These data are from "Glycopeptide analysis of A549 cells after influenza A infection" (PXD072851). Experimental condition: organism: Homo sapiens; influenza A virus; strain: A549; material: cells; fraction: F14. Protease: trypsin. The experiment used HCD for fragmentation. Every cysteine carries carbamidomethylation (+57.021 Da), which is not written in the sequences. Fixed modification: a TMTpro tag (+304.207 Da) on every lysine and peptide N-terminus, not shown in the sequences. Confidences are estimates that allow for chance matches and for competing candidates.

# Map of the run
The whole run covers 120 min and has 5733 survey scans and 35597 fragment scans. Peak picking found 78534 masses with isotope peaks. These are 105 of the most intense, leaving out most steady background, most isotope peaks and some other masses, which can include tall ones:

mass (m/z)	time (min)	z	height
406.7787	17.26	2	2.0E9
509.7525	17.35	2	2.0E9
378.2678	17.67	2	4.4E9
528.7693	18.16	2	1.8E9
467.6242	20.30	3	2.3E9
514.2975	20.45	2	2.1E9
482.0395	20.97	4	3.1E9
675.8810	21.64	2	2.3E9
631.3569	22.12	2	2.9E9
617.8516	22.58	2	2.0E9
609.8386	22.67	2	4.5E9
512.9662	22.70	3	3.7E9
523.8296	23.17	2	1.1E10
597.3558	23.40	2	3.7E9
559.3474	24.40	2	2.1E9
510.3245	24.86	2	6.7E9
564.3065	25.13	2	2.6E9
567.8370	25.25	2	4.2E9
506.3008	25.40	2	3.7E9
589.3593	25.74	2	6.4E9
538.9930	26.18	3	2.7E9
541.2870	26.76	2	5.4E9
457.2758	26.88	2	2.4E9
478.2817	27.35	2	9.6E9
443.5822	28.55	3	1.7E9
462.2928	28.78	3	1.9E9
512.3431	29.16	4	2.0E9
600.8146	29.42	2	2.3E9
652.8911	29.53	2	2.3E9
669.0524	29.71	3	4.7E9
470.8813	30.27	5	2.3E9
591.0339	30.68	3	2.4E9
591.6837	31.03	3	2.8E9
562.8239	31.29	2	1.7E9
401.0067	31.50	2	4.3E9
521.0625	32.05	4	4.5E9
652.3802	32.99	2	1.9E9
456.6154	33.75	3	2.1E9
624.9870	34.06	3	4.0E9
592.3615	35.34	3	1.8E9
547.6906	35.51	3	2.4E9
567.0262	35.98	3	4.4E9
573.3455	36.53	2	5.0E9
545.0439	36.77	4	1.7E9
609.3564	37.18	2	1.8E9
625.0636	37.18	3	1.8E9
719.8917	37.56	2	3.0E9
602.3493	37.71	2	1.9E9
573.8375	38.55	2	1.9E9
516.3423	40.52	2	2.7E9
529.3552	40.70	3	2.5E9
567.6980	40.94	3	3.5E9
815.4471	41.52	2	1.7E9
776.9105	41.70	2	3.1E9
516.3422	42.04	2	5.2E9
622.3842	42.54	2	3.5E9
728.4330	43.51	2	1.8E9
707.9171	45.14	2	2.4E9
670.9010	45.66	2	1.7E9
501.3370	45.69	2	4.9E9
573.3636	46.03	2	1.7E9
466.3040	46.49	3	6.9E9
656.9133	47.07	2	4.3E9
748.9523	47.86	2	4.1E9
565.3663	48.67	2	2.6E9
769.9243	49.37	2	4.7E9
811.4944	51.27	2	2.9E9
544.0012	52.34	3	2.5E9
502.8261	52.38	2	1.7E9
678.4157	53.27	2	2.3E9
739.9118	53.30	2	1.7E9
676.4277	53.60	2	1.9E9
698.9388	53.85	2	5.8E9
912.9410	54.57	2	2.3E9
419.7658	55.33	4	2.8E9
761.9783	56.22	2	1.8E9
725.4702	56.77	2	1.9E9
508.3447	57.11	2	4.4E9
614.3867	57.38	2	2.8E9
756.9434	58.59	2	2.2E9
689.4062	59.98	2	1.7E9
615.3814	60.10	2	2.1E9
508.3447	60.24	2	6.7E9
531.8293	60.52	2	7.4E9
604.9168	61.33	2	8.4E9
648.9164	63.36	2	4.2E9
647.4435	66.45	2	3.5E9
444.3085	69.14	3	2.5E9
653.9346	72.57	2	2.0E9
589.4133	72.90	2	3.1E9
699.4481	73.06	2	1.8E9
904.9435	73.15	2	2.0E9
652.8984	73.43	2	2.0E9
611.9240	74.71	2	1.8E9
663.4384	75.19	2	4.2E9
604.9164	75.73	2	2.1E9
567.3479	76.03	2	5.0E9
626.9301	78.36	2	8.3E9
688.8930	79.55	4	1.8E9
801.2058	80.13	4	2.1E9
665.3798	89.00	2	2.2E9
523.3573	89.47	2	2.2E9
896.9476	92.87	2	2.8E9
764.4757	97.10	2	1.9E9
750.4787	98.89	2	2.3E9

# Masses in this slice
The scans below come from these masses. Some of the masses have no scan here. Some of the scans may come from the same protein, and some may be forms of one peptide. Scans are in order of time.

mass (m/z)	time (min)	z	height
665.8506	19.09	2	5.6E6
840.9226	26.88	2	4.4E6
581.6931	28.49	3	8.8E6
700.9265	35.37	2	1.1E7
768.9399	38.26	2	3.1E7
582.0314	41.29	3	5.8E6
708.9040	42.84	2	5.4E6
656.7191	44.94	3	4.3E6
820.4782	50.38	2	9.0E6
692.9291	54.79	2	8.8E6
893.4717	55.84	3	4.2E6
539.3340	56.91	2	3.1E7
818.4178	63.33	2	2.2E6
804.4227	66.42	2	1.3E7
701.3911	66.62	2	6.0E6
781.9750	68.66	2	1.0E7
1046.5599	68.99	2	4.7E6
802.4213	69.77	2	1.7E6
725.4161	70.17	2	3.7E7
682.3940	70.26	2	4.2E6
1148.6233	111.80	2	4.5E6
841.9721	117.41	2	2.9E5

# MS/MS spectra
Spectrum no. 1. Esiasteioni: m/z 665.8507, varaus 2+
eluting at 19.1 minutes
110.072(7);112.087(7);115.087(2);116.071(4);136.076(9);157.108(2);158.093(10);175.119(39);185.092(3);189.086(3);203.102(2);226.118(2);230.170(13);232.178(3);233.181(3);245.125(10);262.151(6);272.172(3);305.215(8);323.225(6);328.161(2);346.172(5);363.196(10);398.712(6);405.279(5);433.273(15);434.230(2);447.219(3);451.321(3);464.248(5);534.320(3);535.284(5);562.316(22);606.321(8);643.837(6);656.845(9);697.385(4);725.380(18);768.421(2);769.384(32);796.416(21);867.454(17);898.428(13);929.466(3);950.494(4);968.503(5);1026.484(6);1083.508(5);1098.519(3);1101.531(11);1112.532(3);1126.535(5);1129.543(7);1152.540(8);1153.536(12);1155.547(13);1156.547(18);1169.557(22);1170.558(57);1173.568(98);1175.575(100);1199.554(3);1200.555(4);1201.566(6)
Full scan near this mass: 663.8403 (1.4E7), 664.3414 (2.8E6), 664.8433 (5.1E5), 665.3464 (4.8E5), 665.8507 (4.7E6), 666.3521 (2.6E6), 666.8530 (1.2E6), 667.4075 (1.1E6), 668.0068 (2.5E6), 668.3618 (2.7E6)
Candidate: QEYAATTSR
Probability: 99%
Runners-up: n/a
Source protein: SLAIN motif-containing protein 2 (SLAIN2, Q9P270)
Identified fragments:
175.119  y1
769.384  y7
562.316  b2
796.416  b4
725.380  b3
867.454  b5
433.273  b1
898.428  y8
245.125  y2-NH3
158.093  y1-NH3
363.196  y3
656.845  prec-H2O 2+
136.076  imm Y
606.321  y6
305.215  intact tag
112.087  imm R-NH3
262.151  y2
405.279  a1
535.284  y5
464.248  y4
346.172  y3-NH3
968.503  b6
950.494  b6-H2O
697.385  a3
534.320  a2
447.219  y4-NH3
768.421  a4
157.108  y1-H2O

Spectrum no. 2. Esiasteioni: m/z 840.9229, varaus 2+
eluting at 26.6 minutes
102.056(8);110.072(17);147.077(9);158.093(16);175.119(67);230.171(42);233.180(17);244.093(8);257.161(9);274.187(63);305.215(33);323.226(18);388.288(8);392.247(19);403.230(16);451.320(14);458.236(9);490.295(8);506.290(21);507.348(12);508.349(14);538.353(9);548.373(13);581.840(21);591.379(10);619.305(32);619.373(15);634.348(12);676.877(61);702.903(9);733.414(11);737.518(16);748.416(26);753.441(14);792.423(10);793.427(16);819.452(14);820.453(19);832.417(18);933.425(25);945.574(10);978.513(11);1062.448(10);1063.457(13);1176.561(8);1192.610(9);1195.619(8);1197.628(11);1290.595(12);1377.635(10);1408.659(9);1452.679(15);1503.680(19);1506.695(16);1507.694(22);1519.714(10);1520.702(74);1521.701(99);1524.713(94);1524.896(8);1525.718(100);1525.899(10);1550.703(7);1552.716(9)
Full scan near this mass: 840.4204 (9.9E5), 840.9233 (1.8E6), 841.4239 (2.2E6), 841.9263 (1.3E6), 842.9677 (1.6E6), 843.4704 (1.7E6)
Candidate: SNIEANESEEVR
Probability: 99%
Runners-up: n/a
Source protein: Calpain small subunit 1 (CAPNS1, P04632)
Identified fragments:
175.119  y1
274.187  y2
305.215  intact tag
619.305  y5
748.416  b4
933.425  y8
506.290  b2
392.247  b1
158.093  y1-NH3
403.230  y3
619.373  b3
819.452  b5
591.379  a3
257.161  y2-NH3
102.056  imm E

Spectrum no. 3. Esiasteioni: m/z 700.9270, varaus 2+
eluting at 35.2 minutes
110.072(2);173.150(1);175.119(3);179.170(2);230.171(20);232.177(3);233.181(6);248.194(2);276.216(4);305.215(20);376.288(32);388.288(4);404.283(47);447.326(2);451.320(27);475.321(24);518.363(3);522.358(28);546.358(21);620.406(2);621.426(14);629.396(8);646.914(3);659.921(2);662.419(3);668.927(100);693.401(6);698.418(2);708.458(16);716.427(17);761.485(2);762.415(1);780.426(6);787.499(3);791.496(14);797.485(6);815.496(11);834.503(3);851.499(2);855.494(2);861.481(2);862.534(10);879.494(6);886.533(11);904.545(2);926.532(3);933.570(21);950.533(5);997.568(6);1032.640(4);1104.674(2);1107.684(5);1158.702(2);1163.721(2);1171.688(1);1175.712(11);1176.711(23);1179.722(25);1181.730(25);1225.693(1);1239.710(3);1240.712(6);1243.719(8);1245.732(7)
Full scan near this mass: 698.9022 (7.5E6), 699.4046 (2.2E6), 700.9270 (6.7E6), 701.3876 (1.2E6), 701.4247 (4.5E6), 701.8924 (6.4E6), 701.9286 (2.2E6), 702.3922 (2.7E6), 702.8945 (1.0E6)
Candidate: VAAM[+15.9949]SVAK
Probability: 99%
Runners-up: n/a
Source protein: Pre-mRNA-splicing factor ATP-dependent RNA helicase PRP16 (DHX38, Q92620) (or a close relative)
Identified fragments:
668.927  prec-CH4SO 2+
404.283  b1
376.288  a1
522.358  y2
451.320  y1
475.321  b2
546.358  b3
933.570  y7-CH4SO
305.215  intact tag
716.427  b5-CH4SO
708.458  y4
621.426  y3
791.496  y5-CH4SO
886.533  b7-CH4SO
815.496  b6-CH4SO
862.534  y6-CH4SO
629.396  b4-CH4SO
780.426  b5
879.494  b6
997.568  y7
950.533  b7
518.363  a3
926.532  y6
447.326  a2
855.494  y5
851.499  a6
861.481  b6-H2O
762.415  b5-H2O

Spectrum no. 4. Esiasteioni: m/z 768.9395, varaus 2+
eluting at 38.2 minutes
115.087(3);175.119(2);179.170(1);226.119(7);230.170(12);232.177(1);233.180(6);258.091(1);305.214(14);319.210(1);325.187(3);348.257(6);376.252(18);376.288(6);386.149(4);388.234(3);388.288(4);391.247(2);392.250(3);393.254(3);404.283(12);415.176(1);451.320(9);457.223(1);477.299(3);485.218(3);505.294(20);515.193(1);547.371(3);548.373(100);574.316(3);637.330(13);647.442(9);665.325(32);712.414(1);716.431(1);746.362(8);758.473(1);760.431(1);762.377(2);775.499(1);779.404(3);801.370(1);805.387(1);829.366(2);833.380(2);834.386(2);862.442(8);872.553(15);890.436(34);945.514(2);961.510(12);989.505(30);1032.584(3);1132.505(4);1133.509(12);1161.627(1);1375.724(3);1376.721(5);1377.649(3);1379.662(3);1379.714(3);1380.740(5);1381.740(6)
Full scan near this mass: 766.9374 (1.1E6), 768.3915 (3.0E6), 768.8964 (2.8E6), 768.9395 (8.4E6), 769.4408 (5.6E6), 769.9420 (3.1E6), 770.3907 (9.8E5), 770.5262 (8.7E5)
Candidate: AECPQVPK
Probability: 99%
Runners-up: n/a
Source protein: Receptor for retinol uptake STRA6 (STRA6, Q9BX79)
Identified fragments:
548.373  y2
890.436  b5
665.325  b3
989.505  b6
505.294  b2
376.252  b1
872.553  y5
305.214  intact tag
637.330  a3
961.510  a6
647.442  y3
451.320  y1
862.442  a5
226.119  PQ internal
348.257  a1
386.149  CPQ internal
325.187  PQV internal
1032.584  y6
477.299  a2
485.218  CPQV internal
762.377  b4
758.473  y4-NH3
1161.627  y7
760.431  prec-NH3 2+
258.091  CP internal
515.193  ECPQ internal
775.499  y4

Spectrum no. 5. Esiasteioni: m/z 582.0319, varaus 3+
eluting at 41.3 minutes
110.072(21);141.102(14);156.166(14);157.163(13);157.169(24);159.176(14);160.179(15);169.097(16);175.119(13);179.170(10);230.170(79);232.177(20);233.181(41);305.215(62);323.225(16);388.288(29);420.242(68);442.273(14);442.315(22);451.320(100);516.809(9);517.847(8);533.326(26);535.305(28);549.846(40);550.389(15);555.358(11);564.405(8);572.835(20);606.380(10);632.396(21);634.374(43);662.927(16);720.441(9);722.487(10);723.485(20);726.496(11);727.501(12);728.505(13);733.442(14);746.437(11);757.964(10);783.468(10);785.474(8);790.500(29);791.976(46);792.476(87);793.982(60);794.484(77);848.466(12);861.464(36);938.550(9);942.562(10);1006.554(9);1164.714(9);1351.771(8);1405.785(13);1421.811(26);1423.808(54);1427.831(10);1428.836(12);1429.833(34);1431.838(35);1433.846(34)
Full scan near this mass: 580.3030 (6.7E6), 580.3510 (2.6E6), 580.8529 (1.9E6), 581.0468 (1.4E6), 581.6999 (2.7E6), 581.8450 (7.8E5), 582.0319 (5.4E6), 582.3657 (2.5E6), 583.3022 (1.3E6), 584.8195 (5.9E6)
Candidate: DLVNDKK
Probability: 99%
Runners-up: n/a
Source protein: DENN domain-containing protein 5B (DENND5B, Q6ZUT9)
Identified fragments:
451.320  y1
420.242  b1
305.215  intact tag
861.464  b5
533.326  b2
442.315  y2 2+
632.396  b3
662.927  y6 2+
746.437  b4
606.380  y5 2+

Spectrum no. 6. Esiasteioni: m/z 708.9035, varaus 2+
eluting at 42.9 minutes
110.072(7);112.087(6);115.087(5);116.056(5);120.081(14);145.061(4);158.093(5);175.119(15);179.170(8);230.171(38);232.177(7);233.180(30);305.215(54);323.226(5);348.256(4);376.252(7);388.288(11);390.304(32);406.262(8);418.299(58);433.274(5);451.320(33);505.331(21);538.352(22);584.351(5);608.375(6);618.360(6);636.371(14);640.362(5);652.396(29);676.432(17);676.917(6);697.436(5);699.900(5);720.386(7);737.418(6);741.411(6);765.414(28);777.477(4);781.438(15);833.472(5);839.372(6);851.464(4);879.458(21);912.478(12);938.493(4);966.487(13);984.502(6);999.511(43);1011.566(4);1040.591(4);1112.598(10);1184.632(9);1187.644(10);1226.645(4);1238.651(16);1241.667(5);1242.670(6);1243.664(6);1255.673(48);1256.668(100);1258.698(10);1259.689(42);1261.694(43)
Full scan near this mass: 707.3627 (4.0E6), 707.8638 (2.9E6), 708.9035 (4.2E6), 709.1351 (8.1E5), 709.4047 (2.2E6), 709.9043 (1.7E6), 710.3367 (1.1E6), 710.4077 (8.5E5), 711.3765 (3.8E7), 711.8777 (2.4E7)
Candidate: ISMENSK
Probability: 99%
Runners-up: n/a
Source protein: 1-phosphatidylinositol 4,5-bisphosphate phosphodiesterase beta-4 (PLCB4, Q15147)
Identified fragments:
418.299  b1
305.215  intact tag
999.511  y6
451.320  y1
390.304  a1
652.396  y3
765.414  b4
538.352  y2
505.331  b2
879.458  b5
781.438  y4
636.371  b3
966.487  b6
912.478  y5
608.375  a3
737.418  a4
618.360  b3-H2O
699.900  prec-H2O 2+
851.464  a5
938.493  a6

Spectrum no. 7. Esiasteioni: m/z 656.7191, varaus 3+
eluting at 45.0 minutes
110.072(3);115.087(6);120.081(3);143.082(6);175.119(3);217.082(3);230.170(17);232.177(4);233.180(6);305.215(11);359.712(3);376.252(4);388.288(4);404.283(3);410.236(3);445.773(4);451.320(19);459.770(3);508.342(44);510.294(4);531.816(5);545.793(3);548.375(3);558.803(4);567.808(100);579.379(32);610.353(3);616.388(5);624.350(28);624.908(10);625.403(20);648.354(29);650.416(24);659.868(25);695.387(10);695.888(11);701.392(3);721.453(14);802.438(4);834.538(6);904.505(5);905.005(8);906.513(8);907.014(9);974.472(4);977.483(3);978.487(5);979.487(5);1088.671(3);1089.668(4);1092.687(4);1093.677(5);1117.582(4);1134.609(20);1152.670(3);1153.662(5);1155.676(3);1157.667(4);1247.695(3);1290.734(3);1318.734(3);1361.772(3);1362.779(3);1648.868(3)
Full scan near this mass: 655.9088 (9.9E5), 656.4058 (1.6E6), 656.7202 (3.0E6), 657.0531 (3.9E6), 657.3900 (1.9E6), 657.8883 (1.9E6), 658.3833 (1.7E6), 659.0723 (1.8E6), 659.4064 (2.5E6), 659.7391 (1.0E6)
Candidate: RQETVTDLAAAGK
Probability: 99%
Runners-up: n/a
Source protein: Zinc finger and BTB domain-containing protein 38 (ZBTB38, Q8NAP3)
Identified fragments:
567.808  b7 2+
508.342  y2
579.379  y3
624.350  b8 2+
659.868  b9 2+
650.416  y4
1134.609  b7
451.320  y1
721.453  y5
695.888  b10 2+ 13C
305.215  intact tag
695.387  b10 2+
115.087  AA-CO internal
143.082  AA internal
834.538  y6
558.803  b7-H2O 2+
1117.582  b7-NH3
510.294  b6 2+
802.438  b4-NH3
1290.734  a9
459.770  b5 2+
359.712  b3 2+
217.082  TD internal
1318.734  b9
410.236  b4 2+
1247.695  b8
1362.779  y11-H2O 13C
1361.772  y11-H2O
701.392  b3-NH3

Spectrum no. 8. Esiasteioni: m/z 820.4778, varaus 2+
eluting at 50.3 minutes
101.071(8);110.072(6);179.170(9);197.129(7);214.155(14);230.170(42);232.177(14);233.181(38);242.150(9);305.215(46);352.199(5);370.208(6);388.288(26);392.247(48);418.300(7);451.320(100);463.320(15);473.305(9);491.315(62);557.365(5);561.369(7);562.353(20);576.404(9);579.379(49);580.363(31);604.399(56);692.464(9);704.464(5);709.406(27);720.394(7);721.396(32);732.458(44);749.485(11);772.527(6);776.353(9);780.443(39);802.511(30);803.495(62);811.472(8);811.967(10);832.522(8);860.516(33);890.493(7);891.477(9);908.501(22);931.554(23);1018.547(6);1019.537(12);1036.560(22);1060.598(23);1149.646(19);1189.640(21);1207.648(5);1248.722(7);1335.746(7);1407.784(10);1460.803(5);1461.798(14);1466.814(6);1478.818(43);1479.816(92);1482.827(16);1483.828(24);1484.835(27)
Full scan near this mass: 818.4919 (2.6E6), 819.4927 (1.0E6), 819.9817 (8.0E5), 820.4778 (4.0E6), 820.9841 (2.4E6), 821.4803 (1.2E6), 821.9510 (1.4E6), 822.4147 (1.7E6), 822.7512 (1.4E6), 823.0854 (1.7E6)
Candidate: SVIQQAEEK
Probability: 99%
Runners-up: n/a
Source protein: Palmdelphin (PALMD, Q9NP74)
Identified fragments:
451.320  y1
491.315  b2
604.399  b3
392.247  b1
305.215  intact tag
732.458  b4
780.443  y4
860.516  b5
580.363  y2
709.406  y3
931.554  b6
1060.598  b7
908.501  y5
1036.560  y6
1189.640  b8
562.353  y2-H2O
1149.646  y7
463.320  a2
214.155  IQ-CO internal
1019.537  y6-NH3
811.967  prec-NH3 2+
891.477  y5-NH3
242.150  IQ internal
576.404  a3
473.305  b2-H2O
811.472  prec-H2O 2+
101.071  imm Q
832.522  a5
1248.722  y8
890.493  y5-H2O
370.208  IQQ internal
1018.547  y6-H2O
704.464  a4

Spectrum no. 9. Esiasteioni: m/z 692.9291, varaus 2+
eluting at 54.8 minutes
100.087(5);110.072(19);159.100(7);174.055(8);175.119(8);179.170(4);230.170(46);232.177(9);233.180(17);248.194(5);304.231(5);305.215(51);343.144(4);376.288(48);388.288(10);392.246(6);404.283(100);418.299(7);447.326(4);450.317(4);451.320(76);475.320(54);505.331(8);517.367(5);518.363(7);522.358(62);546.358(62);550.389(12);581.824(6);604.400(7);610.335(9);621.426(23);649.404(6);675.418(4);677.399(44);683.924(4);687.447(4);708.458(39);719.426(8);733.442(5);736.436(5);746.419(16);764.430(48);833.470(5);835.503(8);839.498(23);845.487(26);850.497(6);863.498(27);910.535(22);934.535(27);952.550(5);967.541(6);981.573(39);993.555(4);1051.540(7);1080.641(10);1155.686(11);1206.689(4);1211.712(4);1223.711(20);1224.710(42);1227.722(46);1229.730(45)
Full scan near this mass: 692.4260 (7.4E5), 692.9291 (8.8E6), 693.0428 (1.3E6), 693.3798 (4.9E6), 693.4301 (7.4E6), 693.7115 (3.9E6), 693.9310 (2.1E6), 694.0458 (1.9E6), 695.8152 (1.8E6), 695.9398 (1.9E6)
Compared with scan 3, the neutral mass is about 16.00 Da lighter. Recurring here: that scan's b1, b2, b3, y1, y2, y3 and y4. Shifted by that mass: that scan's b5 to 764.430, b6 to 863.498, b7 to 934.535, y5 to 839.498, y6 to 910.535.
Candidate: VAAMSVAK
Probability: 99%
Runners-up: n/a
Source protein: Pre-mRNA-splicing factor ATP-dependent RNA helicase PRP16 (DHX38, Q92620) (or a close relative)
Identified fragments:
404.283  b1
451.320  y1
546.358  b3
522.358  y2
475.320  b2
305.215  intact tag
764.430  b5
376.288  a1
677.399  b4
981.573  y7
708.458  y4
934.535  b7
863.498  b6
845.487  b6-H2O
839.498  y5
621.426  y3
910.535  y6
746.419  b5-H2O
835.503  a6
505.331  y2-NH3
518.363  a3
604.400  y3-NH3
649.404  a4
736.436  a5
683.924  prec-H2O 2+
447.326  a2

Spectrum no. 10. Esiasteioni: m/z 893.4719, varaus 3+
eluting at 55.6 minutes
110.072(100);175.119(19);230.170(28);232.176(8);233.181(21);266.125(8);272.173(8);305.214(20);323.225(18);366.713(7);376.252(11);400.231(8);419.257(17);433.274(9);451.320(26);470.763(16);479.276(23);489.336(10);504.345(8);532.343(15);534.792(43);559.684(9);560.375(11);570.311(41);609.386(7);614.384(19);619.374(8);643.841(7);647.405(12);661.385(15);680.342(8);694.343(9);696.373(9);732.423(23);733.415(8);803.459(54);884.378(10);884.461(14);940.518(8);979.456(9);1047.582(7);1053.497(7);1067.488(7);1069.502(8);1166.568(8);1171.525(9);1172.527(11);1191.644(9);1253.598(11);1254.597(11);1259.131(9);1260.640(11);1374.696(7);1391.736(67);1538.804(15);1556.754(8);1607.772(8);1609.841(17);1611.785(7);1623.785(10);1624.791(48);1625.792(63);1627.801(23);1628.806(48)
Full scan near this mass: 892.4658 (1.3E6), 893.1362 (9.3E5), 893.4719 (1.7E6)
Candidate: not identified

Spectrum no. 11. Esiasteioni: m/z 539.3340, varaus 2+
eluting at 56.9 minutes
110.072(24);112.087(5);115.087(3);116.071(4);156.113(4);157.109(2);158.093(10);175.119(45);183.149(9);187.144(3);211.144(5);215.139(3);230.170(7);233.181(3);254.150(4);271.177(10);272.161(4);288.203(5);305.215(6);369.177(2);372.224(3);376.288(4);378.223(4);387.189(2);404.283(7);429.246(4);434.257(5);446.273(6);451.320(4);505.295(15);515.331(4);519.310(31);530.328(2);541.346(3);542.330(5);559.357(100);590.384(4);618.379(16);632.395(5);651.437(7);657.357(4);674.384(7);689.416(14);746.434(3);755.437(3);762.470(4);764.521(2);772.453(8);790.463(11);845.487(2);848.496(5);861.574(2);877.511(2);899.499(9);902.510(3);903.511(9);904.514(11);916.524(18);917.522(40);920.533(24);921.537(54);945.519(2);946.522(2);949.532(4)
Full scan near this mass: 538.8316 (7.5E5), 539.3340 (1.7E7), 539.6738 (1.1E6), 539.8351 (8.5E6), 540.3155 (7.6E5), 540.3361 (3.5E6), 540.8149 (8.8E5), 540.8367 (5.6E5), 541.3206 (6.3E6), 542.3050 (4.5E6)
Candidate: VDLGTLR
Probability: 99%
Runners-up: n/a
Source protein: HLA class I histocompatibility antigen, A alpha chain (HLA-A, P04439)
Identified fragments:
559.357  y5
175.119  y1
519.310  b2
689.416  b4
790.463  b5
158.093  y1-NH3
271.177  y2-NH3
772.453  b5-H2O
404.283  b1
674.384  y6
305.215  intact tag
446.273  y4
632.395  b3
288.203  y2
112.087  imm R-NH3
542.330  y5-NH3
272.161  LGT internal
376.288  a1
254.150  LGT-H2O internal
657.357  y6-NH3
429.246  y4-NH3
762.470  a5
187.144  TL-CO internal
541.346  y5-H2O
215.139  TL internal
372.224  y3-NH3
530.328  prec-H2O 2+
387.189  DLGT internal
157.109  y1-H2O

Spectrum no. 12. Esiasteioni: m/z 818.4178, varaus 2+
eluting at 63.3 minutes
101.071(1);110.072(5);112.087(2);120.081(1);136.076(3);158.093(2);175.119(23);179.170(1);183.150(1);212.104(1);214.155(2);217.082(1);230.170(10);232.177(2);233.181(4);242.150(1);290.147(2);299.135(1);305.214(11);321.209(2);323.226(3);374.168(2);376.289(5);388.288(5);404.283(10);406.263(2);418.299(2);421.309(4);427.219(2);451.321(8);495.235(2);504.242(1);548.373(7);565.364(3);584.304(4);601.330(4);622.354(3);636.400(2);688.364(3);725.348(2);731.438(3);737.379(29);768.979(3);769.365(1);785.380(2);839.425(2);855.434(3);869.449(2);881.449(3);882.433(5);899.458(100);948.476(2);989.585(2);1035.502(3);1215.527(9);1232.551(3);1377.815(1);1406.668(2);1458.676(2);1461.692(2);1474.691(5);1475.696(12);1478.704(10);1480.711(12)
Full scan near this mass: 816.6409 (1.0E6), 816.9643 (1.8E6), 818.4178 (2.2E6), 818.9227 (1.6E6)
Candidate: VW[+31.9898]DPNSPLTDR
Probability: 90%
Runners-up: n/a
Source protein: Metastasis-associated protein MTA3 (MTA3, Q9BTC8)
Identified fragments:
899.458  y8
737.379  b3
175.119  y1
305.214  intact tag
404.283  b1
1215.527  y10-NH3
882.433  y8-NH3
376.289  a1
601.330  y5
584.304  y5-NH3
622.354  b2
881.449  y8-H2O
688.364  y6
1232.551  y10
1035.502  b6
785.380  y7-NH3
290.147  y2
374.168  y3-NH3
112.087  imm R-NH3
158.093  y1-NH3
948.476  b5
427.219  PLTD internal
217.082  TD internal
299.135  PNS internal
212.104  PN internal

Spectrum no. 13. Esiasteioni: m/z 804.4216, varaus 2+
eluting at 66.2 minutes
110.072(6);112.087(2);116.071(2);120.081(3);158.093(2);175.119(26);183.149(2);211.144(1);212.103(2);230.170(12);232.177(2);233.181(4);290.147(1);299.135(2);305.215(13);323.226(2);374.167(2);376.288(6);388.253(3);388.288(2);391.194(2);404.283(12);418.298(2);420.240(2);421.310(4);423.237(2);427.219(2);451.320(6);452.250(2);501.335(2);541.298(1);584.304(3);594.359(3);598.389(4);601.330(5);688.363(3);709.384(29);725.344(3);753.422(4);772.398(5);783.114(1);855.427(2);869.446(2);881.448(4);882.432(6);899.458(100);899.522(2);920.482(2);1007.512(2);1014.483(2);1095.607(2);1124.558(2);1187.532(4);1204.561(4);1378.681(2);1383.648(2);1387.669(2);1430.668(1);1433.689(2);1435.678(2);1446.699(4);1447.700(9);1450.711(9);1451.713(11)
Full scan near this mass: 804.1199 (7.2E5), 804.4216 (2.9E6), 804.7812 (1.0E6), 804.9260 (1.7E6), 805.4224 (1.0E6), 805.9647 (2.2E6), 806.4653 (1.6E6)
Relative to scan 12, this peptide measures about 27.99 Da lighter. Shared peaks include that scan's b1, y1, y2, y5, y6 and y8. Shifted by that mass: scan 12's b2 to 594.359, b3 to 709.384, b5 to 920.482, b6 to 1007.512, y10 to 1204.561.
Candidate: VW[+3.9949]DPNSPLTDR
Probability: 90%
Runners-up: n/a
Source protein: Metastasis-associated protein MTA3 (MTA3, Q9BTC8)
Identified fragments:
899.458  y8
709.384  b3
175.119  y1
305.215  intact tag
404.283  b1
376.288  a1
882.432  y8-NH3
601.330  y5
1204.561  y10
1187.532  y10-NH3
881.448  y8-H2O
584.304  y5-NH3
594.359  b2
688.363  y6
374.167  y3-NH3
299.135  PNS internal
212.103  PN internal
920.482  b5
112.087  imm R-NH3
1014.483  y9
1007.512  b6
183.149  PL-CO internal
427.219  PLTD internal
391.194  y3
158.093  y1-NH3
290.147  y2
211.144  PL internal

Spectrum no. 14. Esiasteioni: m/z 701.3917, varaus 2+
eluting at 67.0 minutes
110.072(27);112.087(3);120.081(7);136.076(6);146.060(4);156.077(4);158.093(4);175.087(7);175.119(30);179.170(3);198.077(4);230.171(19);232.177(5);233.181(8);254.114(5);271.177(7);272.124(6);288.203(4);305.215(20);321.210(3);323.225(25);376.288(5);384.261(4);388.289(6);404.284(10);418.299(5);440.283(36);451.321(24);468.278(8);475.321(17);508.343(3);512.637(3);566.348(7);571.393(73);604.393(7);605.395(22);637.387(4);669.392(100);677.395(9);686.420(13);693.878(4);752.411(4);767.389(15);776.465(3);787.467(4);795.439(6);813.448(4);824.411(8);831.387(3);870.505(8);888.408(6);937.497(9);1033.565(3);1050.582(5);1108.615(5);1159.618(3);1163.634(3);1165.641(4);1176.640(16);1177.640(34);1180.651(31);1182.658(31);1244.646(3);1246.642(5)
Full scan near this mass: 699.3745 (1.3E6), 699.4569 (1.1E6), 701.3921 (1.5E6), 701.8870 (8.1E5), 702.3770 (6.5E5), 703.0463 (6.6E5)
Candidate: YM[+15.9949]TDGILLR
Probability: 99%
Runners-up: n/a
Source protein: Pre-mRNA-splicing factor ATP-dependent RNA helicase PRP16 (DHX38, Q92620)
Identified fragments:
669.392  y6-NH3
571.393  y5
440.283  a1
175.119  y1
305.215  intact tag
767.389  b4-CH4SO
686.420  y6
937.497  b6-CH4SO
824.411  b5-CH4SO
870.505  y8-CH4SO
468.278  b1
271.177  y2-NH3
136.076  imm Y
888.408  b5
1050.582  b7-CH4SO
288.203  y2
158.093  y1-NH3
384.261  y3-NH3
787.467  y7
831.387  b4
112.087  imm R-NH3

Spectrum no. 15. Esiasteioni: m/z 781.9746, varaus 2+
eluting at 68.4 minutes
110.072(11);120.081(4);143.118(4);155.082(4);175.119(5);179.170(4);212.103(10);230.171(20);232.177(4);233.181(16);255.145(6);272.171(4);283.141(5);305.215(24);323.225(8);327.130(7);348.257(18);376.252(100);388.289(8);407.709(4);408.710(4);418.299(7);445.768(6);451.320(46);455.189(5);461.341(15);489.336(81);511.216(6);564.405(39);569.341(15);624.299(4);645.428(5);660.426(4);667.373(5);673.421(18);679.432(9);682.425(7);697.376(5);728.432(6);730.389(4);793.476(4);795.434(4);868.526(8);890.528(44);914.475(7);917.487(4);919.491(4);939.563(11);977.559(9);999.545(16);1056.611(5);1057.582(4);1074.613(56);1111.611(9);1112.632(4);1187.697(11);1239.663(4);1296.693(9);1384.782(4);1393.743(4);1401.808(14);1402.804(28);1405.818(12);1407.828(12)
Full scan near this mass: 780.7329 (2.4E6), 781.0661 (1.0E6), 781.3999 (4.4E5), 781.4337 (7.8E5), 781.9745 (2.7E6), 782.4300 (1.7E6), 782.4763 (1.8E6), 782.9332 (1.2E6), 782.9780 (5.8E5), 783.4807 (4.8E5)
Candidate: ALPSPNDLK
Probability: 99%
Runners-up: n/a
Source protein: 1-phosphatidylinositol 4,5-bisphosphate phosphodiesterase beta-4 (PLCB4, Q15147)
Identified fragments:
376.252  b1
489.336  b2
1074.613  y7
451.320  y1
890.528  y5
564.405  y2
305.215  intact tag
673.421  b4
348.257  a1
999.545  b7
461.341  a2
1187.697  y8
212.103  PN internal
679.432  y3
977.559  y6
327.130  PND internal
511.216  PSPND internal
445.768  y5 2+
1056.611  y7-H2O
645.428  a4
793.476  y4
1112.632  b8
1057.582  y7-NH3
624.299  PSPNDL internal

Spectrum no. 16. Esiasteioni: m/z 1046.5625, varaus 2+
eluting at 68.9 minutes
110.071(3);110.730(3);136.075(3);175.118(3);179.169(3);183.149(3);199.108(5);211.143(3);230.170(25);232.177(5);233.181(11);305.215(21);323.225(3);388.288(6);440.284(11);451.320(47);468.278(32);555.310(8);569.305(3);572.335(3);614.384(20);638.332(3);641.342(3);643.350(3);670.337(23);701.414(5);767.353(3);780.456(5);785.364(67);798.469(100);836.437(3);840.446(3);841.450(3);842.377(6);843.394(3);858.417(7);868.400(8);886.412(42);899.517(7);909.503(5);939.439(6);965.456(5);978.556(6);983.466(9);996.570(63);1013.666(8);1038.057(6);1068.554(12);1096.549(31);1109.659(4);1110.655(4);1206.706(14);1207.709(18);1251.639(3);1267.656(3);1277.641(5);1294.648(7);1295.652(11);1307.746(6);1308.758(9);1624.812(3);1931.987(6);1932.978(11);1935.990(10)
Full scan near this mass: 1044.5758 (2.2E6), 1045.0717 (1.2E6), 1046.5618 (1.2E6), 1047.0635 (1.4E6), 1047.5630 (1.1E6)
Candidate: YSDDTPLPTPSYK
Probability: 99%
Runners-up: n/a
Source protein: Pre-mRNA-splicing factor ATP-dependent RNA helicase PRP16 (DHX38, Q92620)
Identified fragments:
798.469  y4
785.364  b4
996.570  y6
451.320  y1
886.412  b5
468.278  b1
1096.549  b7
670.337  b3
305.215  intact tag
614.384  y2
1207.709  y8 13C
1206.706  y8
1068.554  a7
440.284  a1
1308.758  y9 13C
983.466  b6
555.310  b2
868.400  b5-H2O
858.417  a5
899.517  y5
1294.648  b9
1307.746  y9
978.556  y6-H2O
965.456  b6-H2O
701.414  y3
780.456  y4-H2O
199.108  TP internal
1110.655  y7 13C
1109.659  y7
211.143  PL internal
183.149  PL-CO internal
767.353  b4-H2O
136.075  imm Y

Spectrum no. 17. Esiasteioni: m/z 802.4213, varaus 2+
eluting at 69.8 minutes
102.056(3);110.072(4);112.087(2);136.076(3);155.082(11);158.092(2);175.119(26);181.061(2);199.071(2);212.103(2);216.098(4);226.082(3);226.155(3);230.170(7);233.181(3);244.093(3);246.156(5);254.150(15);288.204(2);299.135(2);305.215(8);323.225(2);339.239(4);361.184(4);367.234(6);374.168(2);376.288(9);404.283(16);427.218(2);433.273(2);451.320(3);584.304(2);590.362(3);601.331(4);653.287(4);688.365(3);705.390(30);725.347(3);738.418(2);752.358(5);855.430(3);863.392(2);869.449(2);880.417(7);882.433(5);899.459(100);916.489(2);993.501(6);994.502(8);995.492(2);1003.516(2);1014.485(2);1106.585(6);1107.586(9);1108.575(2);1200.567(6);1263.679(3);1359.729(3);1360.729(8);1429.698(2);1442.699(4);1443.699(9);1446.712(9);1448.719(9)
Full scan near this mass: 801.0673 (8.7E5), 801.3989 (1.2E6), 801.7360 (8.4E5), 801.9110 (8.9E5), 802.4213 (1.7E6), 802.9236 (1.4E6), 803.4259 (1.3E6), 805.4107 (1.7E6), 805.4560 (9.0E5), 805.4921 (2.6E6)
Against scan 13, this peptide measures about 4.00 Da lighter. Shared peaks include scan 13's b1, y1, y5, y6, y8 and y9. Moved by the same mass: scan 13's b2 to 590.362, b3 to 705.390, b5 to 916.489, b6 to 1003.516, y10 to 1200.567.
Candidate: VWDPNSPLTDR
Probability: 98%
Runners-up: n/a
Source protein: Metastasis-associated protein MTA3 (MTA3, Q9BTC8)
Identified fragments:
899.459  y8
705.390  b3
175.119  y1
404.283  b1
376.288  a1
305.215  intact tag
1200.567  y10
882.433  y8-NH3
601.331  y5
590.362  b2
688.365  y6
584.304  y5-NH3
158.092  y1-NH3
1014.485  y9
1003.516  b6
374.168  y3-NH3
299.135  PNS internal
112.087  imm R-NH3
212.103  PN internal
427.218  PLTD internal
916.489  b5

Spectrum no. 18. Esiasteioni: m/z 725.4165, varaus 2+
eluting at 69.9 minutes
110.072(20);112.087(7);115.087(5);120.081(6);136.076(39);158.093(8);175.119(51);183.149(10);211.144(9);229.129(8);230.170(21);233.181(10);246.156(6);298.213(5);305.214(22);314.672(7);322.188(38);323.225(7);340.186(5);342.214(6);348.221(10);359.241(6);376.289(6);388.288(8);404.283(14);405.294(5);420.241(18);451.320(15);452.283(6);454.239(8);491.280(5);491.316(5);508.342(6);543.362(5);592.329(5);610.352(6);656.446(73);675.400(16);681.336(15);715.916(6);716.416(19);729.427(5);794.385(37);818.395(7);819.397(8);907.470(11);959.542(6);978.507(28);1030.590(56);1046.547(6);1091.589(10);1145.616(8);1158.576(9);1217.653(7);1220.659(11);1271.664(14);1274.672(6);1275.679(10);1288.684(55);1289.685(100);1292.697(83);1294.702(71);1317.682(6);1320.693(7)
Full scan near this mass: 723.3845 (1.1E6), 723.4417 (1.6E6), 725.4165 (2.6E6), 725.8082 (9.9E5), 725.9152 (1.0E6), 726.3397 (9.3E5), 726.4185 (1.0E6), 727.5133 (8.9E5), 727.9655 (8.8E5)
Candidate: DATSDLAIIAR
Probability: 99%
Runners-up: n/a
Source protein: Pre-mRNA-splicing factor ATP-dependent RNA helicase PRP16 (DHX38, Q92620)
Identified fragments:
656.446  y6
1030.590  y10
175.119  y1
794.385  b5
978.507  b7
305.214  intact tag
716.416  prec-H2O 2+
420.241  b1
907.470  b6
1091.589  b8
158.093  y1-NH3
229.129  y2-NH3
112.087  imm R-NH3
246.156  y2
342.214  y3-NH3
359.241  y3
543.362  y5
298.213  LAI internal
592.329  b3
491.280  b2

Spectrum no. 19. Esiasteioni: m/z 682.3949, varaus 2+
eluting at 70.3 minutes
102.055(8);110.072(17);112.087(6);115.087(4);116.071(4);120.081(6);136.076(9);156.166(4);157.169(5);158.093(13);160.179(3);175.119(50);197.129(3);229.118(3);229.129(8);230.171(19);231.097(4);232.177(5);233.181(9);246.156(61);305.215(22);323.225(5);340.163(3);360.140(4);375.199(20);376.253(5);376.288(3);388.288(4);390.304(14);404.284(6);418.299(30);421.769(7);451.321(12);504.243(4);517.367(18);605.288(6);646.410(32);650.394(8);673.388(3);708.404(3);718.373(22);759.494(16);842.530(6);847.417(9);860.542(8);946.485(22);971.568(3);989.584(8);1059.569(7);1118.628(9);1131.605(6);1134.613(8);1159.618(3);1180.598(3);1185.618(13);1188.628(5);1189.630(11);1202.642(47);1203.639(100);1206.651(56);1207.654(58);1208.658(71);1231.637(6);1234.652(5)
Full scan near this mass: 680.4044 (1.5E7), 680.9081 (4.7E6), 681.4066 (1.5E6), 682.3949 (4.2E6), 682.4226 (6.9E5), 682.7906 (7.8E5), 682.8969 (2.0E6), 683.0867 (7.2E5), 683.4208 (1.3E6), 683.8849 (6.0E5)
Candidate: LVELTEEAR
Probability: 99%
Runners-up: n/a
Source protein: Selenocysteine insertion sequence-binding protein 2-like (SECISBP2L, Q93073)
Identified fragments:
246.156  y2
175.119  y1
646.410  b3
418.299  b1
305.215  intact tag
946.485  y8
718.373  y6
375.199  y3
517.367  b2
759.494  b4
390.304  a1
158.093  y1-NH3
1118.628  b7
847.417  y7
989.584  b6
860.542  b5
102.055  imm E
229.129  y2-NH3
112.087  imm R-NH3
842.530  b5-H2O
605.288  y5
504.243  y4
360.140  TEE internal
971.568  b6-H2O
673.388  prec-H2O 2+

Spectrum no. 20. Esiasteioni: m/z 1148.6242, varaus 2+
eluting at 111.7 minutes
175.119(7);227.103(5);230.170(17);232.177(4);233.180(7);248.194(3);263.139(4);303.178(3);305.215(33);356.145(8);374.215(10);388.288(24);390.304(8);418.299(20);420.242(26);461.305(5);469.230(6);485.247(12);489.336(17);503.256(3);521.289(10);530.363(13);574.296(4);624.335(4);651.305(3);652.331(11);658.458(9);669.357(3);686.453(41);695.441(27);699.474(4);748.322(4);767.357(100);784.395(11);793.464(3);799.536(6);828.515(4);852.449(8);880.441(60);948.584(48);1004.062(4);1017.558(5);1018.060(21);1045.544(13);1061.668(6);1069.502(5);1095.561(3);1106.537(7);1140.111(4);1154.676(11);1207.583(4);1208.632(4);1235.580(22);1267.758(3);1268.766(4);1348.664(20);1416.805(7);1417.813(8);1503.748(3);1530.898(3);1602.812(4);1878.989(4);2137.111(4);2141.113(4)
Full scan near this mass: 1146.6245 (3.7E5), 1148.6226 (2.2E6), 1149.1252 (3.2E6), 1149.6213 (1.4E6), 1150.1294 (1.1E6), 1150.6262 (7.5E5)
Candidate: DTMDLPEELPGVKPF
Probability: 99%
Runners-up: n/a
Source protein: Methylmalonyl-CoA mutase, mitochondrial (MMUT, P22033)
Identified fragments:
767.357  b4
880.441  b5
948.584  y6
686.453  PGVK internal
305.215  intact tag
695.441  y3
420.242  b1
1235.580  b8
1348.664  b9
530.363  KP internal
652.331  b3
521.289  b2
852.449  a5
1417.813  y10 13C
356.145  PEE internal
1106.537  b7
1416.805  y10
1061.668  y7
469.230  LPEE internal
1017.558  b13 2+
227.103  PE internal
1207.583  a8
624.335  a3
1140.111  prec-NH3 2+
263.139  y2

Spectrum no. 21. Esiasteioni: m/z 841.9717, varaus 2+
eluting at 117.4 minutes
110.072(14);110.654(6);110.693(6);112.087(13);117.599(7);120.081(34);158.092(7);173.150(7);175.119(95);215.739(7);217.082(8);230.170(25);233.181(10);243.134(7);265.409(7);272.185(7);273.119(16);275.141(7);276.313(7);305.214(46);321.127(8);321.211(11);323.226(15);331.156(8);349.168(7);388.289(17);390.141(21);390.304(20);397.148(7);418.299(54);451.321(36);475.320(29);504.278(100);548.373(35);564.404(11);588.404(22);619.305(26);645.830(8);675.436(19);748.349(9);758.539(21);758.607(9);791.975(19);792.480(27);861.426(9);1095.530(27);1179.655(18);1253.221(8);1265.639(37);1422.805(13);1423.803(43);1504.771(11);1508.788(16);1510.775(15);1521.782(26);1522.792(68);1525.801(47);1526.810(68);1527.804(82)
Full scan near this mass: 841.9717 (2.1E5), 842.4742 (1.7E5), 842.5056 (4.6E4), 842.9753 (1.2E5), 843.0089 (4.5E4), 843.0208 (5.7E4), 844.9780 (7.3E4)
Candidate: LGISFLEDLTDR
Probability: 99%
Runners-up: n/a
Source protein: Zinc finger and BTB domain-containing protein 38 (ZBTB38, Q8NAP3)
Identified fragments:
504.278  y4
175.119  y1
418.299  b1
305.214  intact tag
1265.639  y11
120.081  imm F
475.320  b2
1095.530  y9
619.305  y5
588.404  b3
390.304  a1
675.436  b4
1179.655  b8
273.119  y2-NH3
112.087  imm R-NH3
748.349  y6
861.426  y7
158.092  y1-NH3

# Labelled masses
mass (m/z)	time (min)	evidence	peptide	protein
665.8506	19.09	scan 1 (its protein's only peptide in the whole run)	QEYAATTSR	SLAIN2 (rests on one peptide)
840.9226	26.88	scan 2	SNIEANESEEVR	CAPNS1
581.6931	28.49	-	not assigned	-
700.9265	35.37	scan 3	VAAM[+15.9949]SVAK	DHX38 (or a close relative)
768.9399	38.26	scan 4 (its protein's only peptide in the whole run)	AECPQVPK	STRA6 (rests on one peptide)
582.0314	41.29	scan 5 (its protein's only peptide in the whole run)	DLVNDKK	DENND5B (rests on one peptide)
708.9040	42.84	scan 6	ISMENSK	PLCB4
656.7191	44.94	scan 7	RQETVTDLAAAGK	ZBTB38
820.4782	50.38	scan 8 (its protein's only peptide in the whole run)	SVIQQAEEK	PALMD (rests on one peptide)
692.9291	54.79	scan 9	VAAMSVAK	DHX38 (or a close relative)
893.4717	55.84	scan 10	not assigned	-
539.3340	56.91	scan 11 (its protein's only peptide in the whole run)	VDLGTLR	HLA-A (rests on one peptide)
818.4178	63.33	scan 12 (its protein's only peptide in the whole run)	VW[+31.9898]DPNSPLTDR	MTA3 (rests on one peptide)
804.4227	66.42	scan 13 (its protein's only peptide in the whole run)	VW[+3.9949]DPNSPLTDR	MTA3 (rests on one peptide)
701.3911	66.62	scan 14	YM[+15.9949]TDGILLR	DHX38
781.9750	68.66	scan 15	ALPSPNDLK	PLCB4
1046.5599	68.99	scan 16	YSDDTPLPTPSYK	DHX38
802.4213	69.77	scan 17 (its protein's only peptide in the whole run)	VWDPNSPLTDR	MTA3 (rests on one peptide)
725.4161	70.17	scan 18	DATSDLAIIAR	DHX38
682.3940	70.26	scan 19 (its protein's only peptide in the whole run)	LVELTEEAR	SECISBP2L (rests on one peptide)
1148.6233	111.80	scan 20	DTMDLPEELPGVKPF	MMUT
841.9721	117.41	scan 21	LGISFLEDLTDR	ZBTB38

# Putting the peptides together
- Scans 3, 9, 14, 16 and 18: 4 peptides of Pre-mRNA-splicing factor ATP-dependent RNA helicase PRP16 (DHX38, Q92620). These scans cover residues 261-273, 435-445, 588-595 and 627-635 of its 1227 residues. 1 of the peptides could also come from a close relative.
- Scans 6 and 15: 2 peptides of 1-phosphatidylinositol 4,5-bisphosphate phosphodiesterase beta-4 (PLCB4, Q15147). These scans cover residues 447-455 and 1083-1089 of its 1175 residues.
- Scans 7 and 21: 2 peptides of Zinc finger and BTB domain-containing protein 38 (ZBTB38, Q8NAP3). These scans cover residues 100-112 and 114-125 of its 1195 residues.